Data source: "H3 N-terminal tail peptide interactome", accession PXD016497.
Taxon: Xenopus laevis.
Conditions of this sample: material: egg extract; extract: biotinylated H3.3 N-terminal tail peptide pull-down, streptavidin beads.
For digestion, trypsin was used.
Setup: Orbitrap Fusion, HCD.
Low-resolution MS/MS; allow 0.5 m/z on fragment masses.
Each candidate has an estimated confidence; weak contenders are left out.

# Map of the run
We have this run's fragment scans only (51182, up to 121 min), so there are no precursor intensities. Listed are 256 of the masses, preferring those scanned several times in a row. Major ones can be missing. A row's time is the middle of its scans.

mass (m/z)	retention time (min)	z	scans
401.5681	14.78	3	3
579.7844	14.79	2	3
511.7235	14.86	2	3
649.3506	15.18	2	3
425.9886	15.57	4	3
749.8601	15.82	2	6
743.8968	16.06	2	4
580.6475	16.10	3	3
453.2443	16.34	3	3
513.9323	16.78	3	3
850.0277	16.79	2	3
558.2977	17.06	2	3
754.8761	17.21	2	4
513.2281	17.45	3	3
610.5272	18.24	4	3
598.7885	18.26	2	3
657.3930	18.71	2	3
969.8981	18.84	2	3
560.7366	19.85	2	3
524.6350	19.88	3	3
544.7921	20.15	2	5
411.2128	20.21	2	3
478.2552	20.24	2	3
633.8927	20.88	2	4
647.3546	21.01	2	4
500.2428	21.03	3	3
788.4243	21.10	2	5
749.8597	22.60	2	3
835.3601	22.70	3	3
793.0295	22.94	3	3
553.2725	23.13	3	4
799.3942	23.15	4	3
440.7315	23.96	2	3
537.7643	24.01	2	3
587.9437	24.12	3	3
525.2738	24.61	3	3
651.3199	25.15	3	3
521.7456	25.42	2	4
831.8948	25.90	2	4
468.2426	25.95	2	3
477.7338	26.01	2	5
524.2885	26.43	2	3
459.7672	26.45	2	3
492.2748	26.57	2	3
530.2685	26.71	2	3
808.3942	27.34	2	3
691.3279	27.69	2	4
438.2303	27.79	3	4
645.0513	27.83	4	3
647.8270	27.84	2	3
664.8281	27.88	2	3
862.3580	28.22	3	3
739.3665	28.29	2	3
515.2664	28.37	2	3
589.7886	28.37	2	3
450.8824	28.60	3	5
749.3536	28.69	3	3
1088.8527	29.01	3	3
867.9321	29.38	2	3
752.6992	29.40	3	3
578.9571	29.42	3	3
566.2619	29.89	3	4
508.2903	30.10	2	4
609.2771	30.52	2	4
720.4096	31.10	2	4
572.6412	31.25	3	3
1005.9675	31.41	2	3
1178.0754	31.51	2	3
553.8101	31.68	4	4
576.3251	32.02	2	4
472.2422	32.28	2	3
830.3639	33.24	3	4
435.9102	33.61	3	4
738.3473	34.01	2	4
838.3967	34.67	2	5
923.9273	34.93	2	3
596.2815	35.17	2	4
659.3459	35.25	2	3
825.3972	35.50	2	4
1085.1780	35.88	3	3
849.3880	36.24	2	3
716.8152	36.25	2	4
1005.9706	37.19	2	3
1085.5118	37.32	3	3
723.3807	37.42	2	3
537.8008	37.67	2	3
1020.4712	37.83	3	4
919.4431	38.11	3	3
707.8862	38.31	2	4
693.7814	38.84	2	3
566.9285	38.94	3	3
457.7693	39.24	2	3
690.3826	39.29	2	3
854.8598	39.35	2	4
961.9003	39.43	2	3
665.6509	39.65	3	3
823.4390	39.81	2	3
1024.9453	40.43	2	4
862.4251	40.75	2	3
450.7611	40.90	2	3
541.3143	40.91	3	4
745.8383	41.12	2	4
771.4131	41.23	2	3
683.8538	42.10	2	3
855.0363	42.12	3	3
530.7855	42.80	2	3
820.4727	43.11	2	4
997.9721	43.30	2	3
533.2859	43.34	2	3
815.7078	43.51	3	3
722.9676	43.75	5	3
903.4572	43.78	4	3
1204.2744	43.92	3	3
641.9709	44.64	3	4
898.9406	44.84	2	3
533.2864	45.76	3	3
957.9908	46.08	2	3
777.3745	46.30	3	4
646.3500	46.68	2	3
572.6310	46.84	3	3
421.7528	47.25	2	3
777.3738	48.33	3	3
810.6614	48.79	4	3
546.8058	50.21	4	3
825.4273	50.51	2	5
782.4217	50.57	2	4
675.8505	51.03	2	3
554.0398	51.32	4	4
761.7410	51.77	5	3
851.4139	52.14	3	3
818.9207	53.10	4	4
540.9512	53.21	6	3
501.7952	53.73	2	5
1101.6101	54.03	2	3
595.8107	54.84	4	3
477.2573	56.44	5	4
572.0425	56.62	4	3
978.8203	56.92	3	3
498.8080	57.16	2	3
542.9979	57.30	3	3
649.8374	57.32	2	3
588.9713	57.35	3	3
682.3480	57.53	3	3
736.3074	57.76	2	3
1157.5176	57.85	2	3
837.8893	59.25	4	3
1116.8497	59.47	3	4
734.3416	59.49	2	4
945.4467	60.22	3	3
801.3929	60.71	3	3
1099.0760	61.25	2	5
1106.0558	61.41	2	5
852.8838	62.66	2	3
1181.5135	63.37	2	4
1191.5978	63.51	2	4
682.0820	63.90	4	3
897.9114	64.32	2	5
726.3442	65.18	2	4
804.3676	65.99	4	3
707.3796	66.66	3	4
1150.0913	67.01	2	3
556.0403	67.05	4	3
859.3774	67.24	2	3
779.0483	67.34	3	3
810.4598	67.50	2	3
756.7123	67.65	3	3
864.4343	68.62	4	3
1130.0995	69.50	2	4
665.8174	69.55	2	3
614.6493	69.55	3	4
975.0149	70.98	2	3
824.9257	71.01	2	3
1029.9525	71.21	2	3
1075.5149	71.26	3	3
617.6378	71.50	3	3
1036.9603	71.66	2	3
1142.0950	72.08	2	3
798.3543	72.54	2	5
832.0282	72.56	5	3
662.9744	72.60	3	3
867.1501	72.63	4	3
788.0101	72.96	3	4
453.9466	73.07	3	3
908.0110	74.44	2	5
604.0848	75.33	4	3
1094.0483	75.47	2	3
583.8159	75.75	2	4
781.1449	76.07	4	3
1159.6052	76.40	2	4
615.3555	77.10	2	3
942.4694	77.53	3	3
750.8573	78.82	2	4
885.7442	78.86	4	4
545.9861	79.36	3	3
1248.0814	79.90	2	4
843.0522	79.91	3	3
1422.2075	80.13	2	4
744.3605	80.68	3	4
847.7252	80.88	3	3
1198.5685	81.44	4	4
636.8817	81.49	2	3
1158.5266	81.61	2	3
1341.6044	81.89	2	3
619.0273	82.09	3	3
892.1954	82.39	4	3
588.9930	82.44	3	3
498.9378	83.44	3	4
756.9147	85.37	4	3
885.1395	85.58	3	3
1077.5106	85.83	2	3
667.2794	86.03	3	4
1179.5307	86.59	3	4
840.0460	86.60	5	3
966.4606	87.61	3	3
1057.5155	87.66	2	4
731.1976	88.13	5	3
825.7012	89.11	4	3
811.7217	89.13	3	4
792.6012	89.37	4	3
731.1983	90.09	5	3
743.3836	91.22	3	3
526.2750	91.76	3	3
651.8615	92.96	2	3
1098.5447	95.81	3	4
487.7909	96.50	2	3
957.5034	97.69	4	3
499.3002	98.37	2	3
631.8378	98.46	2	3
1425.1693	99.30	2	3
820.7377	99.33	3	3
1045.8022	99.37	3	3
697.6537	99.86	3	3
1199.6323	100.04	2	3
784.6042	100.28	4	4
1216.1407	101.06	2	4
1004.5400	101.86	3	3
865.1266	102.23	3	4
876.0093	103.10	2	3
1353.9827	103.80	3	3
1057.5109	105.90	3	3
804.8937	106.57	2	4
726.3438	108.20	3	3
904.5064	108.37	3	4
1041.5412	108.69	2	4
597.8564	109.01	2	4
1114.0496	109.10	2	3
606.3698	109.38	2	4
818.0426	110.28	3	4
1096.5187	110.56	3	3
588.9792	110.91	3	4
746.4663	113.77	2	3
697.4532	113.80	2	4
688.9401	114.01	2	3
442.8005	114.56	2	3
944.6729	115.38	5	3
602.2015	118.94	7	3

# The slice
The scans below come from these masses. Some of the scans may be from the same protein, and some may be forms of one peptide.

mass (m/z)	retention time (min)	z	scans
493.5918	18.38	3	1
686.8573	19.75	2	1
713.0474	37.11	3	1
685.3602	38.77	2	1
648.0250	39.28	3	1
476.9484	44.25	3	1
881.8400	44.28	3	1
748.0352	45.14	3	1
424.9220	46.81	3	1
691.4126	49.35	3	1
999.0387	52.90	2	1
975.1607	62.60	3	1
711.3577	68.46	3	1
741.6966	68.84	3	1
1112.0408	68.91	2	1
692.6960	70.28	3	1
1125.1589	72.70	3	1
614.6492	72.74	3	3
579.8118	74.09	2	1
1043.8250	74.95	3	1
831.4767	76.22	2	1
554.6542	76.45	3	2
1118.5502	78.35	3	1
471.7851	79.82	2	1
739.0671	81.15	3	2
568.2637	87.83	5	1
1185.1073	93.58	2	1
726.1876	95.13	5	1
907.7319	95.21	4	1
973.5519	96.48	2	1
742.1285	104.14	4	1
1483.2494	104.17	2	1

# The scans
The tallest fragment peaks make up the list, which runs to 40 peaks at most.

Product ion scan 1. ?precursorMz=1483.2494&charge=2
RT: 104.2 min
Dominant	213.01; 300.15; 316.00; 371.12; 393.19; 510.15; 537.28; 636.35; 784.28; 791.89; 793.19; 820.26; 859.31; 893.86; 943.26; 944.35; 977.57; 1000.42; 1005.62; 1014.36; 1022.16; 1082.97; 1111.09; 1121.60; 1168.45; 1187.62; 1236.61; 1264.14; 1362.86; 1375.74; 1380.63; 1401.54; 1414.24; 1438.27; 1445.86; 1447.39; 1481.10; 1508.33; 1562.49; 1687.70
Assigned peaks: 393.19 y3 +AFR, 636.35 y5 +QD, 1187.62 y10, 1445.86 y13 +GSN, 1687.70 y15 +LE, 300.15 b3 +AEV
Possible identities:
1. AEVLNPLVNSIQLEGSNSSTYIQDAFR [90%]
From: protein NOXP20 isoform X1 (fam114a1.L, A0A1L8HTP8)

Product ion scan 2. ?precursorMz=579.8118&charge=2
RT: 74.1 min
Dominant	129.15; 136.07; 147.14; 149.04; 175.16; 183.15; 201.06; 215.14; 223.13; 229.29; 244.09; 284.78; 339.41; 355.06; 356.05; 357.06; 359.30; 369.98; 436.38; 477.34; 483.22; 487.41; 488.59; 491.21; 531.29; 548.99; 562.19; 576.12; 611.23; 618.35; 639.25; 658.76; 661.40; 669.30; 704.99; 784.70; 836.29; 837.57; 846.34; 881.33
Assigned peaks: -
Possible identities: not identified

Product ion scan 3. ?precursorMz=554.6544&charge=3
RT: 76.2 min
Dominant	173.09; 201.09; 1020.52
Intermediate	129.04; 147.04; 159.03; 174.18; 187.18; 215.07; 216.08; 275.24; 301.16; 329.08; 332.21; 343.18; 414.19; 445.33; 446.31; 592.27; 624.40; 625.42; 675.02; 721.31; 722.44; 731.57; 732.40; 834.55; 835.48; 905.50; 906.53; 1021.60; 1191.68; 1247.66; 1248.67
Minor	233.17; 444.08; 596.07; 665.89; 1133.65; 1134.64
Assigned peaks: 147.04 y1 +K, 275.24 y2 +K, 332.21 y3 +G, 445.33 y4 +I, 592.27 y5 +F, 721.31 y6 +E, 834.55 y7 +L, 905.50 y8 +A, 1020.52 y9 +D, 1133.65 y10 +L, 596.07 y11++ +G, 1247.66 y12 +G, 675.02 y13++ +T, 731.57 y14++ +L, 201.09 b2 +TV, 129.04 y1-H2O, 173.09 a2, 624.40 y12++ or b7-H2O, 722.44 y6 M+1, 835.48 y7 M+1, 906.53 y8 M+1, 1021.60 y9 M+1, 1248.67 y12 M+1
Possible identities:
1. TVLTGGLDALEFIGKK [99%]
From: protein NOXP20 isoform X1 (fam114a1.L, A0A1L8HTP8)

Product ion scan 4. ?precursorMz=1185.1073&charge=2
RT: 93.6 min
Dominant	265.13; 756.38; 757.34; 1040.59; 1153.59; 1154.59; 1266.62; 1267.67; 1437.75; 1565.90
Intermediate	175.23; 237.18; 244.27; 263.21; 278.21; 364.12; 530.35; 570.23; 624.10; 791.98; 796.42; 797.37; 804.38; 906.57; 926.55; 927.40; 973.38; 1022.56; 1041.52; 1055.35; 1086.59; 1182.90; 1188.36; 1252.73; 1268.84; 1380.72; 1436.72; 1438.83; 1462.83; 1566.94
Assigned peaks: 175.23 y1 +R, 530.35 y5, 756.38 y7 +PE, 926.55 y9 +GI, 1040.59 y10 +N, 1153.59 y11 +L, 1266.62 y12 +I, 1436.72 y14 +GI, 1565.90 y15 +E, 265.13 b2 +TY, 364.12 b3 +V, 804.38 b6 +YNY, 1022.56 y10-H2O, 973.38 b8-NH3, 1086.59 b9-NH3, 237.18 a2, 757.34 y7 M+1, 927.40 y9 M+1, 1041.52 y10 M+1, 1154.59 y11 M+1, 1267.67 y12 M+1, 1437.75 y14 M+1, 1566.94 y15 M+1
Possible identities:
1. TYVYNYEGIILNGIPENGLAR [99%]
From: Vitellogenin B1 (vtg b1, Q7SZF6)

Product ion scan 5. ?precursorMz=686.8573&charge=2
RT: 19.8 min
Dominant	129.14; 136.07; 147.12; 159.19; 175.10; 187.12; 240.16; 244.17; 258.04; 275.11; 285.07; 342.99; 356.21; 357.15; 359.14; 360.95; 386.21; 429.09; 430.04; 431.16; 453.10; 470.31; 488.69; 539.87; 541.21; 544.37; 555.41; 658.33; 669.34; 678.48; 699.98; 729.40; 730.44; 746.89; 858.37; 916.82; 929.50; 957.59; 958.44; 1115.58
Assigned peaks: 147.12 y1 +K, 275.11 y2 +Q, 658.33 y6, 729.40 y7 +A, 858.37 y8 +E, 929.50 y9 +A, 1115.58 y11 +GE, 159.19 b2 +AS, 258.04 b3 +V, 129.14 y1-H2O, 356.21 y3-H2O, 470.31 y4-H2O, 240.16 b3-H2O
Possible identities:
1. ASVGEAEAGLNVQK [99%]
From: non-specific serine/threonine protein kinase (wnk1.L, A0A8J1MJG0)

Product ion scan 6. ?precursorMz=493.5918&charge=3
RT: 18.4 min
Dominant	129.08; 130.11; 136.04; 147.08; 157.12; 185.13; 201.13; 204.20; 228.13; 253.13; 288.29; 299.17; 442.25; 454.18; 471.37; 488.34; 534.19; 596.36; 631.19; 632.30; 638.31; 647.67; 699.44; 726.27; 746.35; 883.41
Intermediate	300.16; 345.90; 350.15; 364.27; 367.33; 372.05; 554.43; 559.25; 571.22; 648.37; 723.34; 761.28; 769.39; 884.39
Assigned peaks: 147.08 y1 +K, 204.20 y2 +G, 631.19 y6, 746.35 y7 +D, 883.41 y8 +H, 442.25 y8++, 647.67 y12++, 185.13 b2 +AI, 596.36 b6, 367.33 b7++ +H, 638.31 b12++, 129.08 y1-H2O, 157.12 a2, 534.19 y5 or y10++, 632.30 y6 M+1, 884.39 y8 M+1
Possible identities:
1. AILNAIHDPESNGK [99%]
From: NADH dehydrogenase [ubiquinone] 1 alpha subcomplex subunit 9, mitochondrial (MGC64316, Q7ZXA7)

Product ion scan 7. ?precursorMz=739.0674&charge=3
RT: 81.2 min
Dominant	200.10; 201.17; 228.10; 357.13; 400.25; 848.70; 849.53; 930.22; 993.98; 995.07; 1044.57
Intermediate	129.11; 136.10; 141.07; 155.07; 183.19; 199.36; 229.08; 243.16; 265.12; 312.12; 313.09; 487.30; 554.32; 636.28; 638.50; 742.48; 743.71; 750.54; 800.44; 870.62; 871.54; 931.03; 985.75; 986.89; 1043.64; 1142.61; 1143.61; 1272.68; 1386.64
Assigned peaks: 400.25 y4, 487.30 y5 +S, 1043.64 y10, 1142.61 y11 +V, 636.28 y12++ +E, 750.54 y14++ +DL, 800.44 y15++ +V, 848.70 y16++ +P, 930.22 y17++ +Y, 228.10 b2 +NI, 357.13 b3 +E, 129.11 y1-H2O, 200.10 a2, 985.75 b18++ or y18-H2O++, 136.10 imm(Y), 1143.61 y11 M+1
Possible identities:
1. NIEYPVDLEVSKDLLSPGVK [99%]
From: Ubiquitin carboxyl-terminal hydrolase 10-B (usp10-b, Q7ZXR7)

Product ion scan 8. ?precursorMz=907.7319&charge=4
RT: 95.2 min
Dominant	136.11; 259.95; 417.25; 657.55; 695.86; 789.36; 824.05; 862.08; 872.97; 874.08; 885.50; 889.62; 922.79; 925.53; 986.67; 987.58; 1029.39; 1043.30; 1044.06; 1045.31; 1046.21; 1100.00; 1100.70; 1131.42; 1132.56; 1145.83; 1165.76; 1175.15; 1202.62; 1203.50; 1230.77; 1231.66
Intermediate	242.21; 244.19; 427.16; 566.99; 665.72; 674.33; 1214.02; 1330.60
Assigned peaks: 417.25 y3 +NRK, 674.33 y6 +AAD, 789.36 y7 +D, 1131.42 y11, 1202.62 y12 +A, 1330.60 y13 +Q, 665.72 y13++, 1044.06 y30+++, 872.97 b17++, 922.79 b18++ +V, 986.67 b19++ +Q, 1043.30 b20++ +L, 695.86 b20+++, 1100.00 b21++ +L, 1132.56 y11 M+1
Possible identities:
1. KGNTPLWLAANGGHLDVVQLLVQAGADVDAADNRK at M+1 [80%]
2. KGNTPLWLAAN(+0.98)GGHLDVVQLLVQAGADVDAADNRK [10%]
3. anything else [10%]
A deamidated peptide is hard to tell from a heavier isotope of the unmodified one.
From: Ankyrin repeat domain-containing protein 17 (LOC108704484, A0A8J1M1Q9)

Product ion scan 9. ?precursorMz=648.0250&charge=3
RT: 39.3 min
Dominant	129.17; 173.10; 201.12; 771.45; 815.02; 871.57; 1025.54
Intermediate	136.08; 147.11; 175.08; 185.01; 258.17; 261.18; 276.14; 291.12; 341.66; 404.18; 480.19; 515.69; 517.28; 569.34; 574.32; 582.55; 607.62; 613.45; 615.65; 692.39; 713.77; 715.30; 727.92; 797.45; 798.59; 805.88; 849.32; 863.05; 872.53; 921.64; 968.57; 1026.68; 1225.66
Assigned peaks: 147.11 y1 +K, 276.14 y2 +E, 404.18 y3 +K, 574.32 y5 +AV, 968.57 y9, 1025.54 y10 +G, 1225.66 y12 +TV, 613.45 y12++, 692.39 y14++ +SA, 727.92 y15++ +A, 771.45 y16++ +S, 815.02 y17++ +S, 871.57 y18++ +L, 201.12 b2 +SI, 129.17 y1-H2O, 258.17 y2-H2O, 805.88 y17-H2O++, 173.10 a2, 1026.68 y10 M+1
Possible identities:
1. SILSSASATVGHGISAVKEK [99%]
From: protein NOXP20 isoform X1 (fam114a1.L, A0A1L8HTP8)

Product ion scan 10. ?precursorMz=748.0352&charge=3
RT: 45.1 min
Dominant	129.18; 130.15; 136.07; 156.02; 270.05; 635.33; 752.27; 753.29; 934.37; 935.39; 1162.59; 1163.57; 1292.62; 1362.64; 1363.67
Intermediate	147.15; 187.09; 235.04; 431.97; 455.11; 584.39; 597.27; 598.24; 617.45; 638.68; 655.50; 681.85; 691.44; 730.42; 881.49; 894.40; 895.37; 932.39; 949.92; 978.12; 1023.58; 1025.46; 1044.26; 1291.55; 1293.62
Assigned peaks: 156.02 y1 +H, 270.05 y2 +N, 584.39 y5 +NTV, 752.27 y7 +PA, 598.24 y11++, 934.37 b7, 1162.59 b9 +LD, 1291.55 b10 +E, 1362.64 b11 +A, 681.85 b11++, 1044.26 b18++, 978.12 b17-H2O++, 136.07 imm(Y), 753.29 y7 M+1, 935.39 b7 M+1, 1363.67 b11 M+1
Possible identities:
1. YRWLEADLDEAKPANTVNH [99%]
From: NADH dehydrogenase [ubiquinone] 1 alpha subcomplex subunit 9, mitochondrial (MGC64316, Q7ZXA7)

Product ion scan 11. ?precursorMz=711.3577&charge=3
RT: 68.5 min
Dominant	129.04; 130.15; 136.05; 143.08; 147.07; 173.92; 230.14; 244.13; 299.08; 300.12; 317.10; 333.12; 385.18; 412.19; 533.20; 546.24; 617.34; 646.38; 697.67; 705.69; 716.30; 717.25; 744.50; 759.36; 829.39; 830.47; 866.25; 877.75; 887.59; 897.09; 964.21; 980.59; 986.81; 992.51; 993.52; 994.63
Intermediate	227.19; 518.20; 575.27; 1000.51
Assigned peaks: -
Possible identities: none found

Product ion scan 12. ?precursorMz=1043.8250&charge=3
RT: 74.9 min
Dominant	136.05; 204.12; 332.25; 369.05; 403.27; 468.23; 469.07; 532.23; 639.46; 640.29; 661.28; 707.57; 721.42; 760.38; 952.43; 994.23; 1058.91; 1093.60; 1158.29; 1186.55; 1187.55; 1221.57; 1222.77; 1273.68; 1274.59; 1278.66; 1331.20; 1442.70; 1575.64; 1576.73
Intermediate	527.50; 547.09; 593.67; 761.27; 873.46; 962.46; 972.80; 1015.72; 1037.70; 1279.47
Assigned peaks: 204.12 y2 +GK, 332.25 y3 +Q, 403.27 y4 +A, 532.23 y5 +E, 661.28 y6 +E, 760.38 y7 +V, 873.46 y8 +I, 1186.55 y11 +PES, 593.67 y11++, 1273.68 y12 +S, 1575.64 y15 +SSQ, 369.05 b4, 468.23 b5 +V, 994.23 b10, 1093.60 b11 +V, 1221.57 b12 +Q, 1278.66 b13 +G, 721.42 b14++ +Y, 972.80 b19++, 547.09 b11++ or b6-H2O, 136.05 imm(Y), 761.27 y7 M+1, 1187.55 y11 M+1, 1279.47 b13 M+1, 1576.73 y15 M+1
Possible identities:
1. SSGHVPDAQDVQGYISSQSPESIVEEAQGK [99%]
From: a variant or close relative of Ankyrin repeat domain-containing protein 17 (LOC108704484, A0A8J1M1Q9)

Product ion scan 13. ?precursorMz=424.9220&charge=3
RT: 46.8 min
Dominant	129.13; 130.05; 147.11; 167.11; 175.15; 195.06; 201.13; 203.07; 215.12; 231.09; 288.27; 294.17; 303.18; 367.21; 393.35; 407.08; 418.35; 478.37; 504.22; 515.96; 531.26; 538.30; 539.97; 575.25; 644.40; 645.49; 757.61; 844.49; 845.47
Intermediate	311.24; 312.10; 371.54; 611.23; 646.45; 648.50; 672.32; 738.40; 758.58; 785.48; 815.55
Assigned peaks: 147.11 y1 +K, 303.18 y2 +R, 418.35 y3 +D, 531.26 y4 +I, 644.40 y5 +L, 757.61 y6 +L, 844.49 y7 +S, 231.09 b2 +TE, 371.54 b7++, 129.13 y1-H2O, 312.10 b3-H2O, 203.07 a2, 645.49 y5 M+1, 758.58 y6 M+1, 845.47 y7 M+1
Possible identities:
1. TEVVSLLIDRK [50%]
2. TEVVSLLLDRK [50%]
Mass alone cannot separate the I and L versions.
From: Ankyrin repeat domain-containing protein 17 (LOC108704484, A0A8J1M1Q9)

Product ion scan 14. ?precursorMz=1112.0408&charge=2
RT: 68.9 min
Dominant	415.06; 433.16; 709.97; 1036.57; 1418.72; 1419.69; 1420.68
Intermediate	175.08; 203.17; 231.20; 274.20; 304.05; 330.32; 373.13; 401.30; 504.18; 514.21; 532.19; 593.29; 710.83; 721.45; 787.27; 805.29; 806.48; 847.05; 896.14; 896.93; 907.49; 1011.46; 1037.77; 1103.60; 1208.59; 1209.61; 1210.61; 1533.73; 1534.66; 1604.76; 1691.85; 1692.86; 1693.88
Assigned peaks: 274.20 y2 +VR, 373.13 y3 +V, 593.29 y5 +GY, 721.45 y6 +K, 907.49 y7 +W, 1036.57 y8 +E, 1208.59 y10 +GD, 1418.72 y12 +PL, 709.97 y12++, 1533.73 y13 +D, 1604.76 y14 +A, 1691.85 y15 +S, 896.14 y16++ +V, 1011.46 y18++ +TE, 203.17 b2 +MA, 304.05 b3 +T, 433.16 b4 +E, 532.19 b5 +V, 805.29 b8 +SAD, 415.06 b4-H2O, 514.21 b5-H2O, 787.27 b8-H2O, 504.18 a5, 175.08 y1 or a2, 1037.77 y8 M+1, 1419.69 y12 M+1, 1692.86 y15 M+1
Possible identities:
1. MATEVSADPLGDEWKGYVVR [99%]
From: a variant or close relative of Small ribosomal subunit protein eS6 (rps6, P39017)

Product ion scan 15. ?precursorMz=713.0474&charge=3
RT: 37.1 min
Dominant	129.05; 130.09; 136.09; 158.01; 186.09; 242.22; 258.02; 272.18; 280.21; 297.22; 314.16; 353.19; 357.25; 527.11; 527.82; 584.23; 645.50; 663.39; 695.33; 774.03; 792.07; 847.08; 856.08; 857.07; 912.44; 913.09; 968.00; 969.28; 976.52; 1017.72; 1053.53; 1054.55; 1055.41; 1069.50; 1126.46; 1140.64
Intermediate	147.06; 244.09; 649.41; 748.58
Assigned peaks: 147.06 y1 +K, 1069.50 y9, 357.25 y9+++, 1140.64 y10 +A, 748.58 y13++ +LEL, 792.07 y14++ +S, 856.08 y15++ +Q, 912.44 y16++ +L, 976.52 y17++ +Q, 186.09 b2 +NA, 314.16 b3 +Q, 129.05 y1-H2O, 297.22 b3-NH3, 158.01 a2
Possible identities:
1. NAQLQSLELAHADQLTKEK [90%]
From: Ankyrin repeat domain-containing protein 17 (LOC108704484, A0A8J1M1Q9)

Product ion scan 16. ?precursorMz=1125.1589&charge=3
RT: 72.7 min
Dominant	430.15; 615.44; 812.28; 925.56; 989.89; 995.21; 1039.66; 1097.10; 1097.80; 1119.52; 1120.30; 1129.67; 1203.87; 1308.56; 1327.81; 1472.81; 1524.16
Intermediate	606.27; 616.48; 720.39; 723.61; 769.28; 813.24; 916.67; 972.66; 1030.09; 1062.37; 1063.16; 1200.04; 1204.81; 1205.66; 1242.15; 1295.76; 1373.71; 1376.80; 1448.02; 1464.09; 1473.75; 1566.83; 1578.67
Assigned peaks: 720.39 y5, 1472.81 y24++, 430.15 b4, 972.66 b8, 615.44 b10++ +QE, 1376.80 b11 +F, 925.56 b15++, 989.89 b16++ +E, 1097.10 b18++ +VD, 1327.81 b23++, 916.67 b15-H2O++, 1448.02 b25-H2O++ or b25-NH3++, 1119.52 p-H2O+++
Possible identities:
1. RTGDQEERQEFINMDEVDAAGFDEEWTR [90%]
From: Myeloid leukemia factor 2 L homeolog isoform X1 (mlf2.L, A0A8J0T9B8)

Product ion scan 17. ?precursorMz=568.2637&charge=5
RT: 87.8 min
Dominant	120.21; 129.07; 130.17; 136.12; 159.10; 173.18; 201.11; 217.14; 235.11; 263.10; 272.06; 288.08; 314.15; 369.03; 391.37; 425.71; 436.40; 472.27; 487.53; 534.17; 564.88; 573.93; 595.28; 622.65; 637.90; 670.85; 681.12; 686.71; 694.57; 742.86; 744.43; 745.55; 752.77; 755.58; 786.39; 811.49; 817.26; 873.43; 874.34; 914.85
Assigned peaks: -
Possible identities: unidentified

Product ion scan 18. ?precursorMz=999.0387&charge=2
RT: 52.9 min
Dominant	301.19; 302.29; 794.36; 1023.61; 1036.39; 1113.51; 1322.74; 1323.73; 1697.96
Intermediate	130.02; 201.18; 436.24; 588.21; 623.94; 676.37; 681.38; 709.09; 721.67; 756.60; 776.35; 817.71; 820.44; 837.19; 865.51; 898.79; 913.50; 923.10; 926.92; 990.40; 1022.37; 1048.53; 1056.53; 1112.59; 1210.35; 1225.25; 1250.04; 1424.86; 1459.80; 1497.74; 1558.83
Assigned peaks: 301.19 y3 +PGK, 1112.59 y10, 1322.74 y12 +PI, 776.35 y14++ +QT, 820.44 y15++ +S, 201.18 b2 +SL, 130.02 y1-NH3
Possible identities:
1. SLASSQTPIPYHTISIPGK [90%]
From: Treacher Collins-Franceschetti syndrome 1 S homeolog isoform X1 (tcof1.S, A0A8J0UYA2)

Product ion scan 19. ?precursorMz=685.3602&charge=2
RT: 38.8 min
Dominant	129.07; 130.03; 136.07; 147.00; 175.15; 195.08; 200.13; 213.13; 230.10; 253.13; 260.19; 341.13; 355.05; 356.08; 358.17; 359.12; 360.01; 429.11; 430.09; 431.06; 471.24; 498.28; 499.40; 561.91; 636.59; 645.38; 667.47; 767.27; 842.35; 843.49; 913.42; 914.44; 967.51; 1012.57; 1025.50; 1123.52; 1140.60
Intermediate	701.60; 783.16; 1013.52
Assigned peaks: 147.00 y1 +K, 260.19 y2 +I, 842.35 y7, 913.42 y8 +A, 1012.57 y9 +V, 1140.60 y10 +Q, 230.10 b2 +TQ, 358.17 b3 +Q, 129.07 y1-H2O, 1123.52 y10-NH3, 213.13 b2-NH3, 341.13 b3-NH3, 136.07 imm(Y), 843.49 y7 M+1, 914.44 y8 M+1, 1013.52 y9 M+1
Possible identities:
1. TQQVAGTNYFIK [99%]
From: Cystatin-B (XB22164552.S, A0A1L8H5M0)

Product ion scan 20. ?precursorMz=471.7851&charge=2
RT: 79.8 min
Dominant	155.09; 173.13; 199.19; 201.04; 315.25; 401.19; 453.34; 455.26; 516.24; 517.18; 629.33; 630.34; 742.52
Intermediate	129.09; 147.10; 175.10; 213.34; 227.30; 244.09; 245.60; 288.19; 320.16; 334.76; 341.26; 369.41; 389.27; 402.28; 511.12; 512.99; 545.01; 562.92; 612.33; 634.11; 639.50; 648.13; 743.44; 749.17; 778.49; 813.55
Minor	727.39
Assigned peaks: 175.10 y1 +R, 288.19 y2 +L, 401.19 y3 +L, 516.24 y4 +D, 629.33 y5 +L, 315.25 y5++, 742.52 y6 +L, 813.55 y7 +A, 201.04 b2 +EA, 612.33 y5-NH3, 173.13 a2, 402.28 y3 M+1, 517.18 y4 M+1, 743.44 y6 M+1
Possible identities:
1. EALLDLLR [95%]
From: Bystin (XELAEV_18014885mg, A0A974HVV3)

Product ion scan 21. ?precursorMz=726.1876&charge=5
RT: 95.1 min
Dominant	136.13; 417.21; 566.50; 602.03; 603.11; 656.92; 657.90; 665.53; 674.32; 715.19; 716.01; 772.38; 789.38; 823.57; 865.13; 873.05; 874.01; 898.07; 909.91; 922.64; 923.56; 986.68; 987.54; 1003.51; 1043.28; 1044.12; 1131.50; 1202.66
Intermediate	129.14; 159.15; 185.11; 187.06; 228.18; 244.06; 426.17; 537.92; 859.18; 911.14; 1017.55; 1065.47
Assigned peaks: 417.21 y3 +NRK, 674.32 y6 +AAD, 789.38 y7 +D, 1003.51 y9 +DV, 537.92 y10++ +A, 1131.50 y11 +G, 566.50 y11++, 602.03 y12++ +A, 859.18 y25+++, 823.57 b16++, 873.05 b17++ +V, 922.64 b18++ +V, 986.68 b19++ +Q, 1043.28 b20++ +L, 129.14 y1-H2O, 772.38 y7-NH3 or y15++, 1202.66 y23++ or y12, 159.15 imm(W)
Possible identities:
1. KGNTPLWLAANGGHLDVVQLLVQAGADVDAADNRK [99%]
From: Ankyrin repeat domain-containing protein 17 (LOC108704484, A0A8J1M1Q9)

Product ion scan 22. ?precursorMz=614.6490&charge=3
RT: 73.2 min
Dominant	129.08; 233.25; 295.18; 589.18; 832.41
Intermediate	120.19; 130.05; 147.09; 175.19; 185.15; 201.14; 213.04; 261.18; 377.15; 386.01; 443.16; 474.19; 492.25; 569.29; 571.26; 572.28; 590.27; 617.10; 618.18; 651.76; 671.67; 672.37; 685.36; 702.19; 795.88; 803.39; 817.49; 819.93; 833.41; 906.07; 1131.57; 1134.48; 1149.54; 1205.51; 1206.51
Assigned peaks: 147.09 y1 +K, 589.18 b4, 702.19 b5 +L, 803.39 b6 +T, 572.28 b4-NH3, 129.08 a1 or y1-H2O, 685.36 b11++ or b5-NH3, 120.19 imm(F), 590.27 b4 M+1
Possible identities:
1. RWFVLTHNSLDYYK [85%]
2. anything else [15%]
From: Unconventional myosin-X (XELAEV_18031470mg, A0A974CPA9)

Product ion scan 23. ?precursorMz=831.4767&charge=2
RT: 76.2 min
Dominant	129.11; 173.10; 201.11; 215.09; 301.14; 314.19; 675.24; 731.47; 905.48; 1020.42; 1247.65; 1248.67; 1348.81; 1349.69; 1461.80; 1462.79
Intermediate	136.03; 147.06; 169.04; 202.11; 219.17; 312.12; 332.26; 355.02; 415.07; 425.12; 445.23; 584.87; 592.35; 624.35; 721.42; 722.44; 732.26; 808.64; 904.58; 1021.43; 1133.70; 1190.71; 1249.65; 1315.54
The same neutral mass as scan 3, in a different charge state and at about the same time. The peaks in common include scan 3's y4, y5, y6, y8, y9, y10, y12 and y14++.
Assigned peaks: 147.06 y1 +K, 332.26 y3 +GK, 445.23 y4 +I, 592.35 y5 +F, 721.42 y6 +E, 905.48 y8 +AL, 1020.42 y9 +D, 1133.70 y10 +L, 1190.71 y11 +G, 1247.65 y12 +G, 1348.81 y13 +T, 1461.80 y14 +L, 731.47 y14++, 201.11 b2 +TV, 314.19 b3 +L, 129.11 y1-H2O, 722.44 y14-H2O++, 624.35 b7-H2O, 173.10 a2, 1021.43 y9 M+1, 1248.67 y12 M+1, 1462.79 y14 M+1
Possible identities:
1. TVLTGGLDALEFIGKK [99%]
From: protein NOXP20 isoform X1 (fam114a1.L, A0A1L8HTP8)

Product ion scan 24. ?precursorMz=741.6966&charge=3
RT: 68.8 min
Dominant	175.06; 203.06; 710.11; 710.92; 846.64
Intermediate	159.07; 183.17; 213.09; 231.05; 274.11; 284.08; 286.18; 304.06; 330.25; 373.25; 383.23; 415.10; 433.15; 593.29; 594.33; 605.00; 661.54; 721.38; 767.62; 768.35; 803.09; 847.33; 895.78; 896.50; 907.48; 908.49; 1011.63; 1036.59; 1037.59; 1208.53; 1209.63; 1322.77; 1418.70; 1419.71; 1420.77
The same neutral mass as scan 14, in a different charge state and at about the same time. Recurring here: scan 14's y5, y6, y7, y8, y10, y12, y12++ and y16++.
Assigned peaks: 175.06 y1 +R, 274.11 y2 +V, 373.25 y3 +V, 593.29 y5 +GY, 721.38 y6 +K, 907.48 y7 +W, 1036.59 y8 +E, 1208.53 y10 +GD, 605.00 y10++, 661.54 y11++ +L, 1418.70 y12 +P, 710.11 y12++, 767.62 y13++ +D, 803.09 y14++ +A, 846.64 y15++ +S, 895.78 y16++ +V, 203.06 b2 +MA, 304.06 b3 +T, 433.15 b4 +E, 1037.59 y19-H2O++, 415.10 b4-H2O, 159.07 imm(W), 1209.63 y10 M+1
Possible identities:
1. MATEVSADPLGDEWKGYVVR [99%]
From: a variant or close relative of Small ribosomal subunit protein eS6 (rps6, P39017)

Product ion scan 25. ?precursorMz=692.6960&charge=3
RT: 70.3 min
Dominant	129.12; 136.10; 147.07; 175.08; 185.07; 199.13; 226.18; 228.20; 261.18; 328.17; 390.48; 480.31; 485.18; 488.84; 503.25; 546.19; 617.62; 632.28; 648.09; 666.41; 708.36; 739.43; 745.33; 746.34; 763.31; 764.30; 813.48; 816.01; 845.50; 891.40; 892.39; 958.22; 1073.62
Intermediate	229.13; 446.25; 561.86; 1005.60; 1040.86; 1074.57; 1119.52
Assigned peaks: 147.07 y1 +K, 261.18 y2 +N, 503.25 y4 +EL, 632.28 y5 +E, 745.33 y6 +I, 485.18 b4, 763.31 b6 +YD, 891.40 b7 +Q, 446.25 b7++, 666.41 b11++, 129.12 y1-H2O, 136.10 imm(Y), 764.30 b6 M+1, 892.39 b7 M+1
Possible identities:
1. NRLTYDQINNVIEELNK [99%]
From: SKA complex subunit 1 (XELAEV_18008445mg, A0A974I631)

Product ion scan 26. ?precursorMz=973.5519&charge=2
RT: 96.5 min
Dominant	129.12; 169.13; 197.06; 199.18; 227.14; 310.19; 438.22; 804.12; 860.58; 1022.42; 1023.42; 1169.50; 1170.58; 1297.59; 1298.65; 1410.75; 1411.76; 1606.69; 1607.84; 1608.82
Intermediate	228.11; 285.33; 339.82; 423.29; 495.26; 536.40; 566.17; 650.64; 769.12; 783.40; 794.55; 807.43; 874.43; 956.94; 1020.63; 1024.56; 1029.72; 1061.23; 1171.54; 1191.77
Assigned peaks: 495.26 y5, 566.17 y6 +A, 807.43 y8 +IQ, 1022.42 y10 +SQ, 1169.50 y11 +F, 1297.59 y12 +Q, 1410.75 y13 +L, 1606.69 y15 +PV, 804.12 y15++, 860.58 y16++ +L, 227.14 b2 +LL, 536.40 b5 +LPV, 1607.84 b15-H2O, 199.18 a2, 1023.42 y10 M+1, 1170.58 y11 M+1, 1411.76 y13 M+1
Possible identities:
1. LLLPVLQFSQIQASSSKS [99%]
From: protein NOXP20 isoform X1 (fam114a1.L, A0A1L8HTP8)

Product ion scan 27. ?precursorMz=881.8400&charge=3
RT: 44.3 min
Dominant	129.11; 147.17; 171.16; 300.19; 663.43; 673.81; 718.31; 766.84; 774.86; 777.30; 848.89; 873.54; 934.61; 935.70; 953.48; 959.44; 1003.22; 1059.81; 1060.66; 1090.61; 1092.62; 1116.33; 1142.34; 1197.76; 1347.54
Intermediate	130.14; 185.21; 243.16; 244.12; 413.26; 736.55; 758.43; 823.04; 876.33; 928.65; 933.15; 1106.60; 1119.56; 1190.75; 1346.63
Assigned peaks: 147.17 y1 +K, 758.43 y7, 873.54 y8 +D, 1197.76 y11 +PVK, 663.43 y12++ +K, 777.30 y14++ +VE, 934.61 y17++ +GQE, 1003.22 y18++ +H, 1059.81 y19++ +L, 1116.33 y20++ +I, 848.89 y23+++ +AEL, 171.16 b2 +VA, 300.19 b3 +E, 413.26 b4 +L, 1090.61 b10, 1092.62 b20++, 1142.34 b21++ +V, 129.11 y1-H2O
Possible identities:
1. VAELILHGQEVEKPVKDQAVVLTK [99%]
From: protein NOXP20 isoform X1 (fam114a1.L, A0A1L8HTP8)

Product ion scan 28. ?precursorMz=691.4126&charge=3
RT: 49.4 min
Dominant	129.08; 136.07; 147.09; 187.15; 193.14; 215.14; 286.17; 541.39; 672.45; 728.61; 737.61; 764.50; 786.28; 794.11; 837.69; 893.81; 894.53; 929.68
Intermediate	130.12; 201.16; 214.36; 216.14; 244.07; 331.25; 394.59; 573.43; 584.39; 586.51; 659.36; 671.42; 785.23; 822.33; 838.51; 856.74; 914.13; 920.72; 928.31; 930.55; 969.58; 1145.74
Assigned peaks: 147.09 y1 +K, 331.25 y3 +LA, 541.39 y5 +PL, 1145.74 y11, 573.43 y11++, 737.61 y14++ +ATR, 794.11 y15++ +I, 837.69 y16++ +S, 894.53 y17++ +L, 929.68 y18++ +A, 215.14 b2 +TL, 286.17 b3 +A, 928.31 b18++, 129.08 y1-H2O, 201.16 y2-NH3, 728.61 y14-H2O++, 920.72 y18-H2O++, 187.15 a2
Possible identities:
1. TLALSIATRPPATHTPLLAK [99%]
From: Treacher Collins-Franceschetti syndrome 1 S homeolog isoform X1 (tcof1.S, A0A8J0UYA2)

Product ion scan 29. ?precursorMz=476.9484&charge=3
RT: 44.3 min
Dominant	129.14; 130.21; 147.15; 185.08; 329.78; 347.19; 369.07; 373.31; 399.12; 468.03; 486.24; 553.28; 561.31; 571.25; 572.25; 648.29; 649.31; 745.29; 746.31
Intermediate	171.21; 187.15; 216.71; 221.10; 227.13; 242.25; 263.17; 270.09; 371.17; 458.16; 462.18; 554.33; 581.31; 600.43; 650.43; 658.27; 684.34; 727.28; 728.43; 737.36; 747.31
Assigned peaks: 147.15 y1 +K, 347.19 y3 +SI, 462.18 y4 +D, 561.31 y5 +V, 648.29 y6 +S, 745.29 y7 +P, 373.31 y7++, 658.27 y12++, 371.17 b3 +IKE, 571.25 b5 +VT, 684.34 b6 +L, 129.14 y1-H2O, 553.28 b5-H2O, 554.33 b5-H2O M+1, 649.31 y6 M+1, 746.31 y7 M+1
Possible identities:
1. IKEVTLPSVDSIK [99%]
From: Treacher Collins-Franceschetti syndrome 1 S homeolog isoform X1 (tcof1.S, A0A8J0UYA2)

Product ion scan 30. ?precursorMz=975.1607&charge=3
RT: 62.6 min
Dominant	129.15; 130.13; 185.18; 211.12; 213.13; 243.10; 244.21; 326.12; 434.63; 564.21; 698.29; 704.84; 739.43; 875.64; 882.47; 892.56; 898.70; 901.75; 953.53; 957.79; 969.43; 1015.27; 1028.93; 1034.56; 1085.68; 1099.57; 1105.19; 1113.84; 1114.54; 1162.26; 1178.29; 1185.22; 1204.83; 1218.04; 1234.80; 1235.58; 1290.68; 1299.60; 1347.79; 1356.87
Assigned peaks: 243.10 y4++, 698.29 y6 +TL, 882.47 y8 +AL, 969.43 y9 +S, 1028.93 y18++, 1113.84 y20++ +GI, 1234.80 y23++ +NGA, 1299.60 y24++ +E, 213.13 b2 +VL, 326.12 b3 +L, 704.84 b20+++, 129.15 y1-H2O, 185.18 a2
Possible identities:
1. VLLENGAGINTHSNEFKESALTLACYK at M+1 [45%]
2. VLLENGAGIN(+0.98)THSNEFKESALTLACYK [20%]
3. VLLENGAGINTHSN(+0.98)EFKESALTLACYK [15%]
4. VLLEN(+0.98)GAGINTHSNEFKESALTLACYK [10%]
A deamidated peptide is hard to tell from a heavier isotope of the unmodified one.
From: Ankyrin repeat domain-containing protein 17 (LOC108704484, A0A8J1M1Q9)

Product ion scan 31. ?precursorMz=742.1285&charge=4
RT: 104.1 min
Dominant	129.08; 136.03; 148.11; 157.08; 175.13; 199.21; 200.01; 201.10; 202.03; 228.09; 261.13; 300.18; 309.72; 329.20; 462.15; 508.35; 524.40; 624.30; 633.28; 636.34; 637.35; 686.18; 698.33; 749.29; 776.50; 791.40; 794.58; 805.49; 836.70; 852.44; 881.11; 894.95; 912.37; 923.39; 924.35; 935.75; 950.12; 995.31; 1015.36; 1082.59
Assigned peaks: 175.13 y1 +R, 508.35 y4 +DAF, 636.34 y5 +Q, 749.29 y6 +I, 912.37 y7 +Y, 300.18 b3 +AEV, 624.30 b6 +LNP, 157.08 y1-H2O, 881.11 b17-H2O++, 136.03 imm(Y), 637.35 y5 M+1
Possible identities:
1. AEVLNPLVNSIQLEGSNSSTYIQDAFR [90%]
From: protein NOXP20 isoform X1 (fam114a1.L, A0A1L8HTP8)

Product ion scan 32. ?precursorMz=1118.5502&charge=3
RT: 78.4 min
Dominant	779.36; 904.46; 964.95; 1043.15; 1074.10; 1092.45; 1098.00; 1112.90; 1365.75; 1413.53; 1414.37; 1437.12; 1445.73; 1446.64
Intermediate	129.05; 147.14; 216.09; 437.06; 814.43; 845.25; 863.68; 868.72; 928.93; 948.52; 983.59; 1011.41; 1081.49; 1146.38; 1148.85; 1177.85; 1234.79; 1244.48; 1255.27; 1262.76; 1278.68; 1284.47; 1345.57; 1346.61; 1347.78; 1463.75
Assigned peaks: 147.14 y1 +K, 779.36 y7, 1081.49 y11, 1244.48 y12 +Y, 1345.57 y13 +T, 1146.38 y23++, 129.05 y1-H2O, 1347.78 b13-NH3, 948.52 b9 or b19++, 1112.90 p-H2O+++, 1346.61 y13 M+1
Possible identities:
1. LLLAHDADVNSQSSTGNTALTYACAGGYVDVVK [90%]
From: a variant or close relative of Ankyrin repeat domain-containing protein 17 (LOC108704484, A0A8J1M1Q9)

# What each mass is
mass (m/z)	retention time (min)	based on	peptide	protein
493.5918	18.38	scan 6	AILNAIHDPESNGK	NADH dehydrogenase [ubiquinone] 1 alpha subcomplex subunit 9, mitochondrial (Q7ZXA7)
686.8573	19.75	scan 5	ASVGEAEAGLNVQK	wnk1.L
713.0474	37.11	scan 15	NAQLQSLELAHADQLTKEK	Ankyrin repeat domain-containing protein 17 (A0A8J1M1Q9)
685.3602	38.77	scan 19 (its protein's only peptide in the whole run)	TQQVAGTNYFIK	Cystatin-B (A0A1L8H5M0) (rests on one peptide)
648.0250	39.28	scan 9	SILSSASATVGHGISAVKEK	fam114a1.L
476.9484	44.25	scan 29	IKEVTLPSVDSIK	tcof1.S
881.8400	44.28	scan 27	VAELILHGQEVEKPVKDQAVVLTK	fam114a1.L
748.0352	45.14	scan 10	YRWLEADLDEAKPANTVNH	NADH dehydrogenase [ubiquinone] 1 alpha subcomplex subunit 9, mitochondrial (Q7ZXA7)
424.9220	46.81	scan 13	TEVVSLLIDRK (I or L uncertain)	Ankyrin repeat domain-containing protein 17 (A0A8J1M1Q9)
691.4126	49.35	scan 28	TLALSIATRPPATHTPLLAK	tcof1.S
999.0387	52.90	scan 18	SLASSQTPIPYHTISIPGK	tcof1.S
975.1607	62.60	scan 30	VLLENGAGINTHSNEFKESALTLACYK at M+1 (uncertain)	Ankyrin repeat domain-containing protein 17 (A0A8J1M1Q9)
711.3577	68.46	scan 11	unknown	-
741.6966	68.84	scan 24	MATEVSADPLGDEWKGYVVR	a variant or close relative of rps6
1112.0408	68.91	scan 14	MATEVSADPLGDEWKGYVVR	a variant or close relative of rps6
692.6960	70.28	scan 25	NRLTYDQINNVIEELNK	SKA complex subunit 1 (A0A974I631)
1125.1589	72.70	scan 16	RTGDQEERQEFINMDEVDAAGFDEEWTR	mlf2.L
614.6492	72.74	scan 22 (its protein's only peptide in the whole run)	RWFVLTHNSLDYYK	Unconventional myosin-X (A0A974CPA9) (rests on one peptide)
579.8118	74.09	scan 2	unknown	-
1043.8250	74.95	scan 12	SSGHVPDAQDVQGYISSQSPESIVEEAQGK	a variant or close relative of Ankyrin repeat domain-containing protein 17 (A0A8J1M1Q9)
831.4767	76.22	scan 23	TVLTGGLDALEFIGKK	fam114a1.L
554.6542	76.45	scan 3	TVLTGGLDALEFIGKK	fam114a1.L
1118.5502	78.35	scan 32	LLLAHDADVNSQSSTGNTALTYACAGGYVDVVK	a variant or close relative of Ankyrin repeat domain-containing protein 17 (A0A8J1M1Q9)
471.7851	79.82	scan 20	EALLDLLR	Bystin (A0A974HVV3)
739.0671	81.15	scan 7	NIEYPVDLEVSKDLLSPGVK	usp10-b
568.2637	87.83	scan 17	unknown	-
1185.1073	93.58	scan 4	TYVYNYEGIILNGIPENGLAR	vtg b1
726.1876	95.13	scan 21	KGNTPLWLAANGGHLDVVQLLVQAGADVDAADNRK	Ankyrin repeat domain-containing protein 17 (A0A8J1M1Q9)
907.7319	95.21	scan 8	KGNTPLWLAANGGHLDVVQLLVQAGADVDAADNRK at M+1 (uncertain)	Ankyrin repeat domain-containing protein 17 (A0A8J1M1Q9)
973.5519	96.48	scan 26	LLLPVLQFSQIQASSSKS	fam114a1.L
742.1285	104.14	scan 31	AEVLNPLVNSIQLEGSNSSTYIQDAFR	fam114a1.L
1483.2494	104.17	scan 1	AEVLNPLVNSIQLEGSNSSTYIQDAFR	fam114a1.L

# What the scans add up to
- Scans 1, 3, 9, 23, 26, 27 and 31: 5 peptides of protein NOXP20 isoform X1 (fam114a1.L, A0A1L8HTP8). These scans cover residues 108-127, 189-204, 428-451 and 480-524 of its 524 residues.
- Scans 6 and 10: 2 peptides of NADH dehydrogenase [ubiquinone] 1 alpha subcomplex subunit 9, mitochondrial (MGC64316, Q7ZXA7). These scans cover residues 251-264 and 362-380 of its 380 residues.
- Scans 8, 12, 13, 15, 21, 30 and 32: 6 peptides of Ankyrin repeat domain-containing protein 17 (LOC108704484, A0A8J1M1Q9) or of its close relatives.
- Scans 18, 28 and 29: 3 peptides of Treacher Collins-Franceschetti syndrome 1 S homeolog isoform X1 (tcof1.S, A0A8J0UYA2). These scans cover residues 829-847, 958-977 and 1428-1440 of its 1649 residues.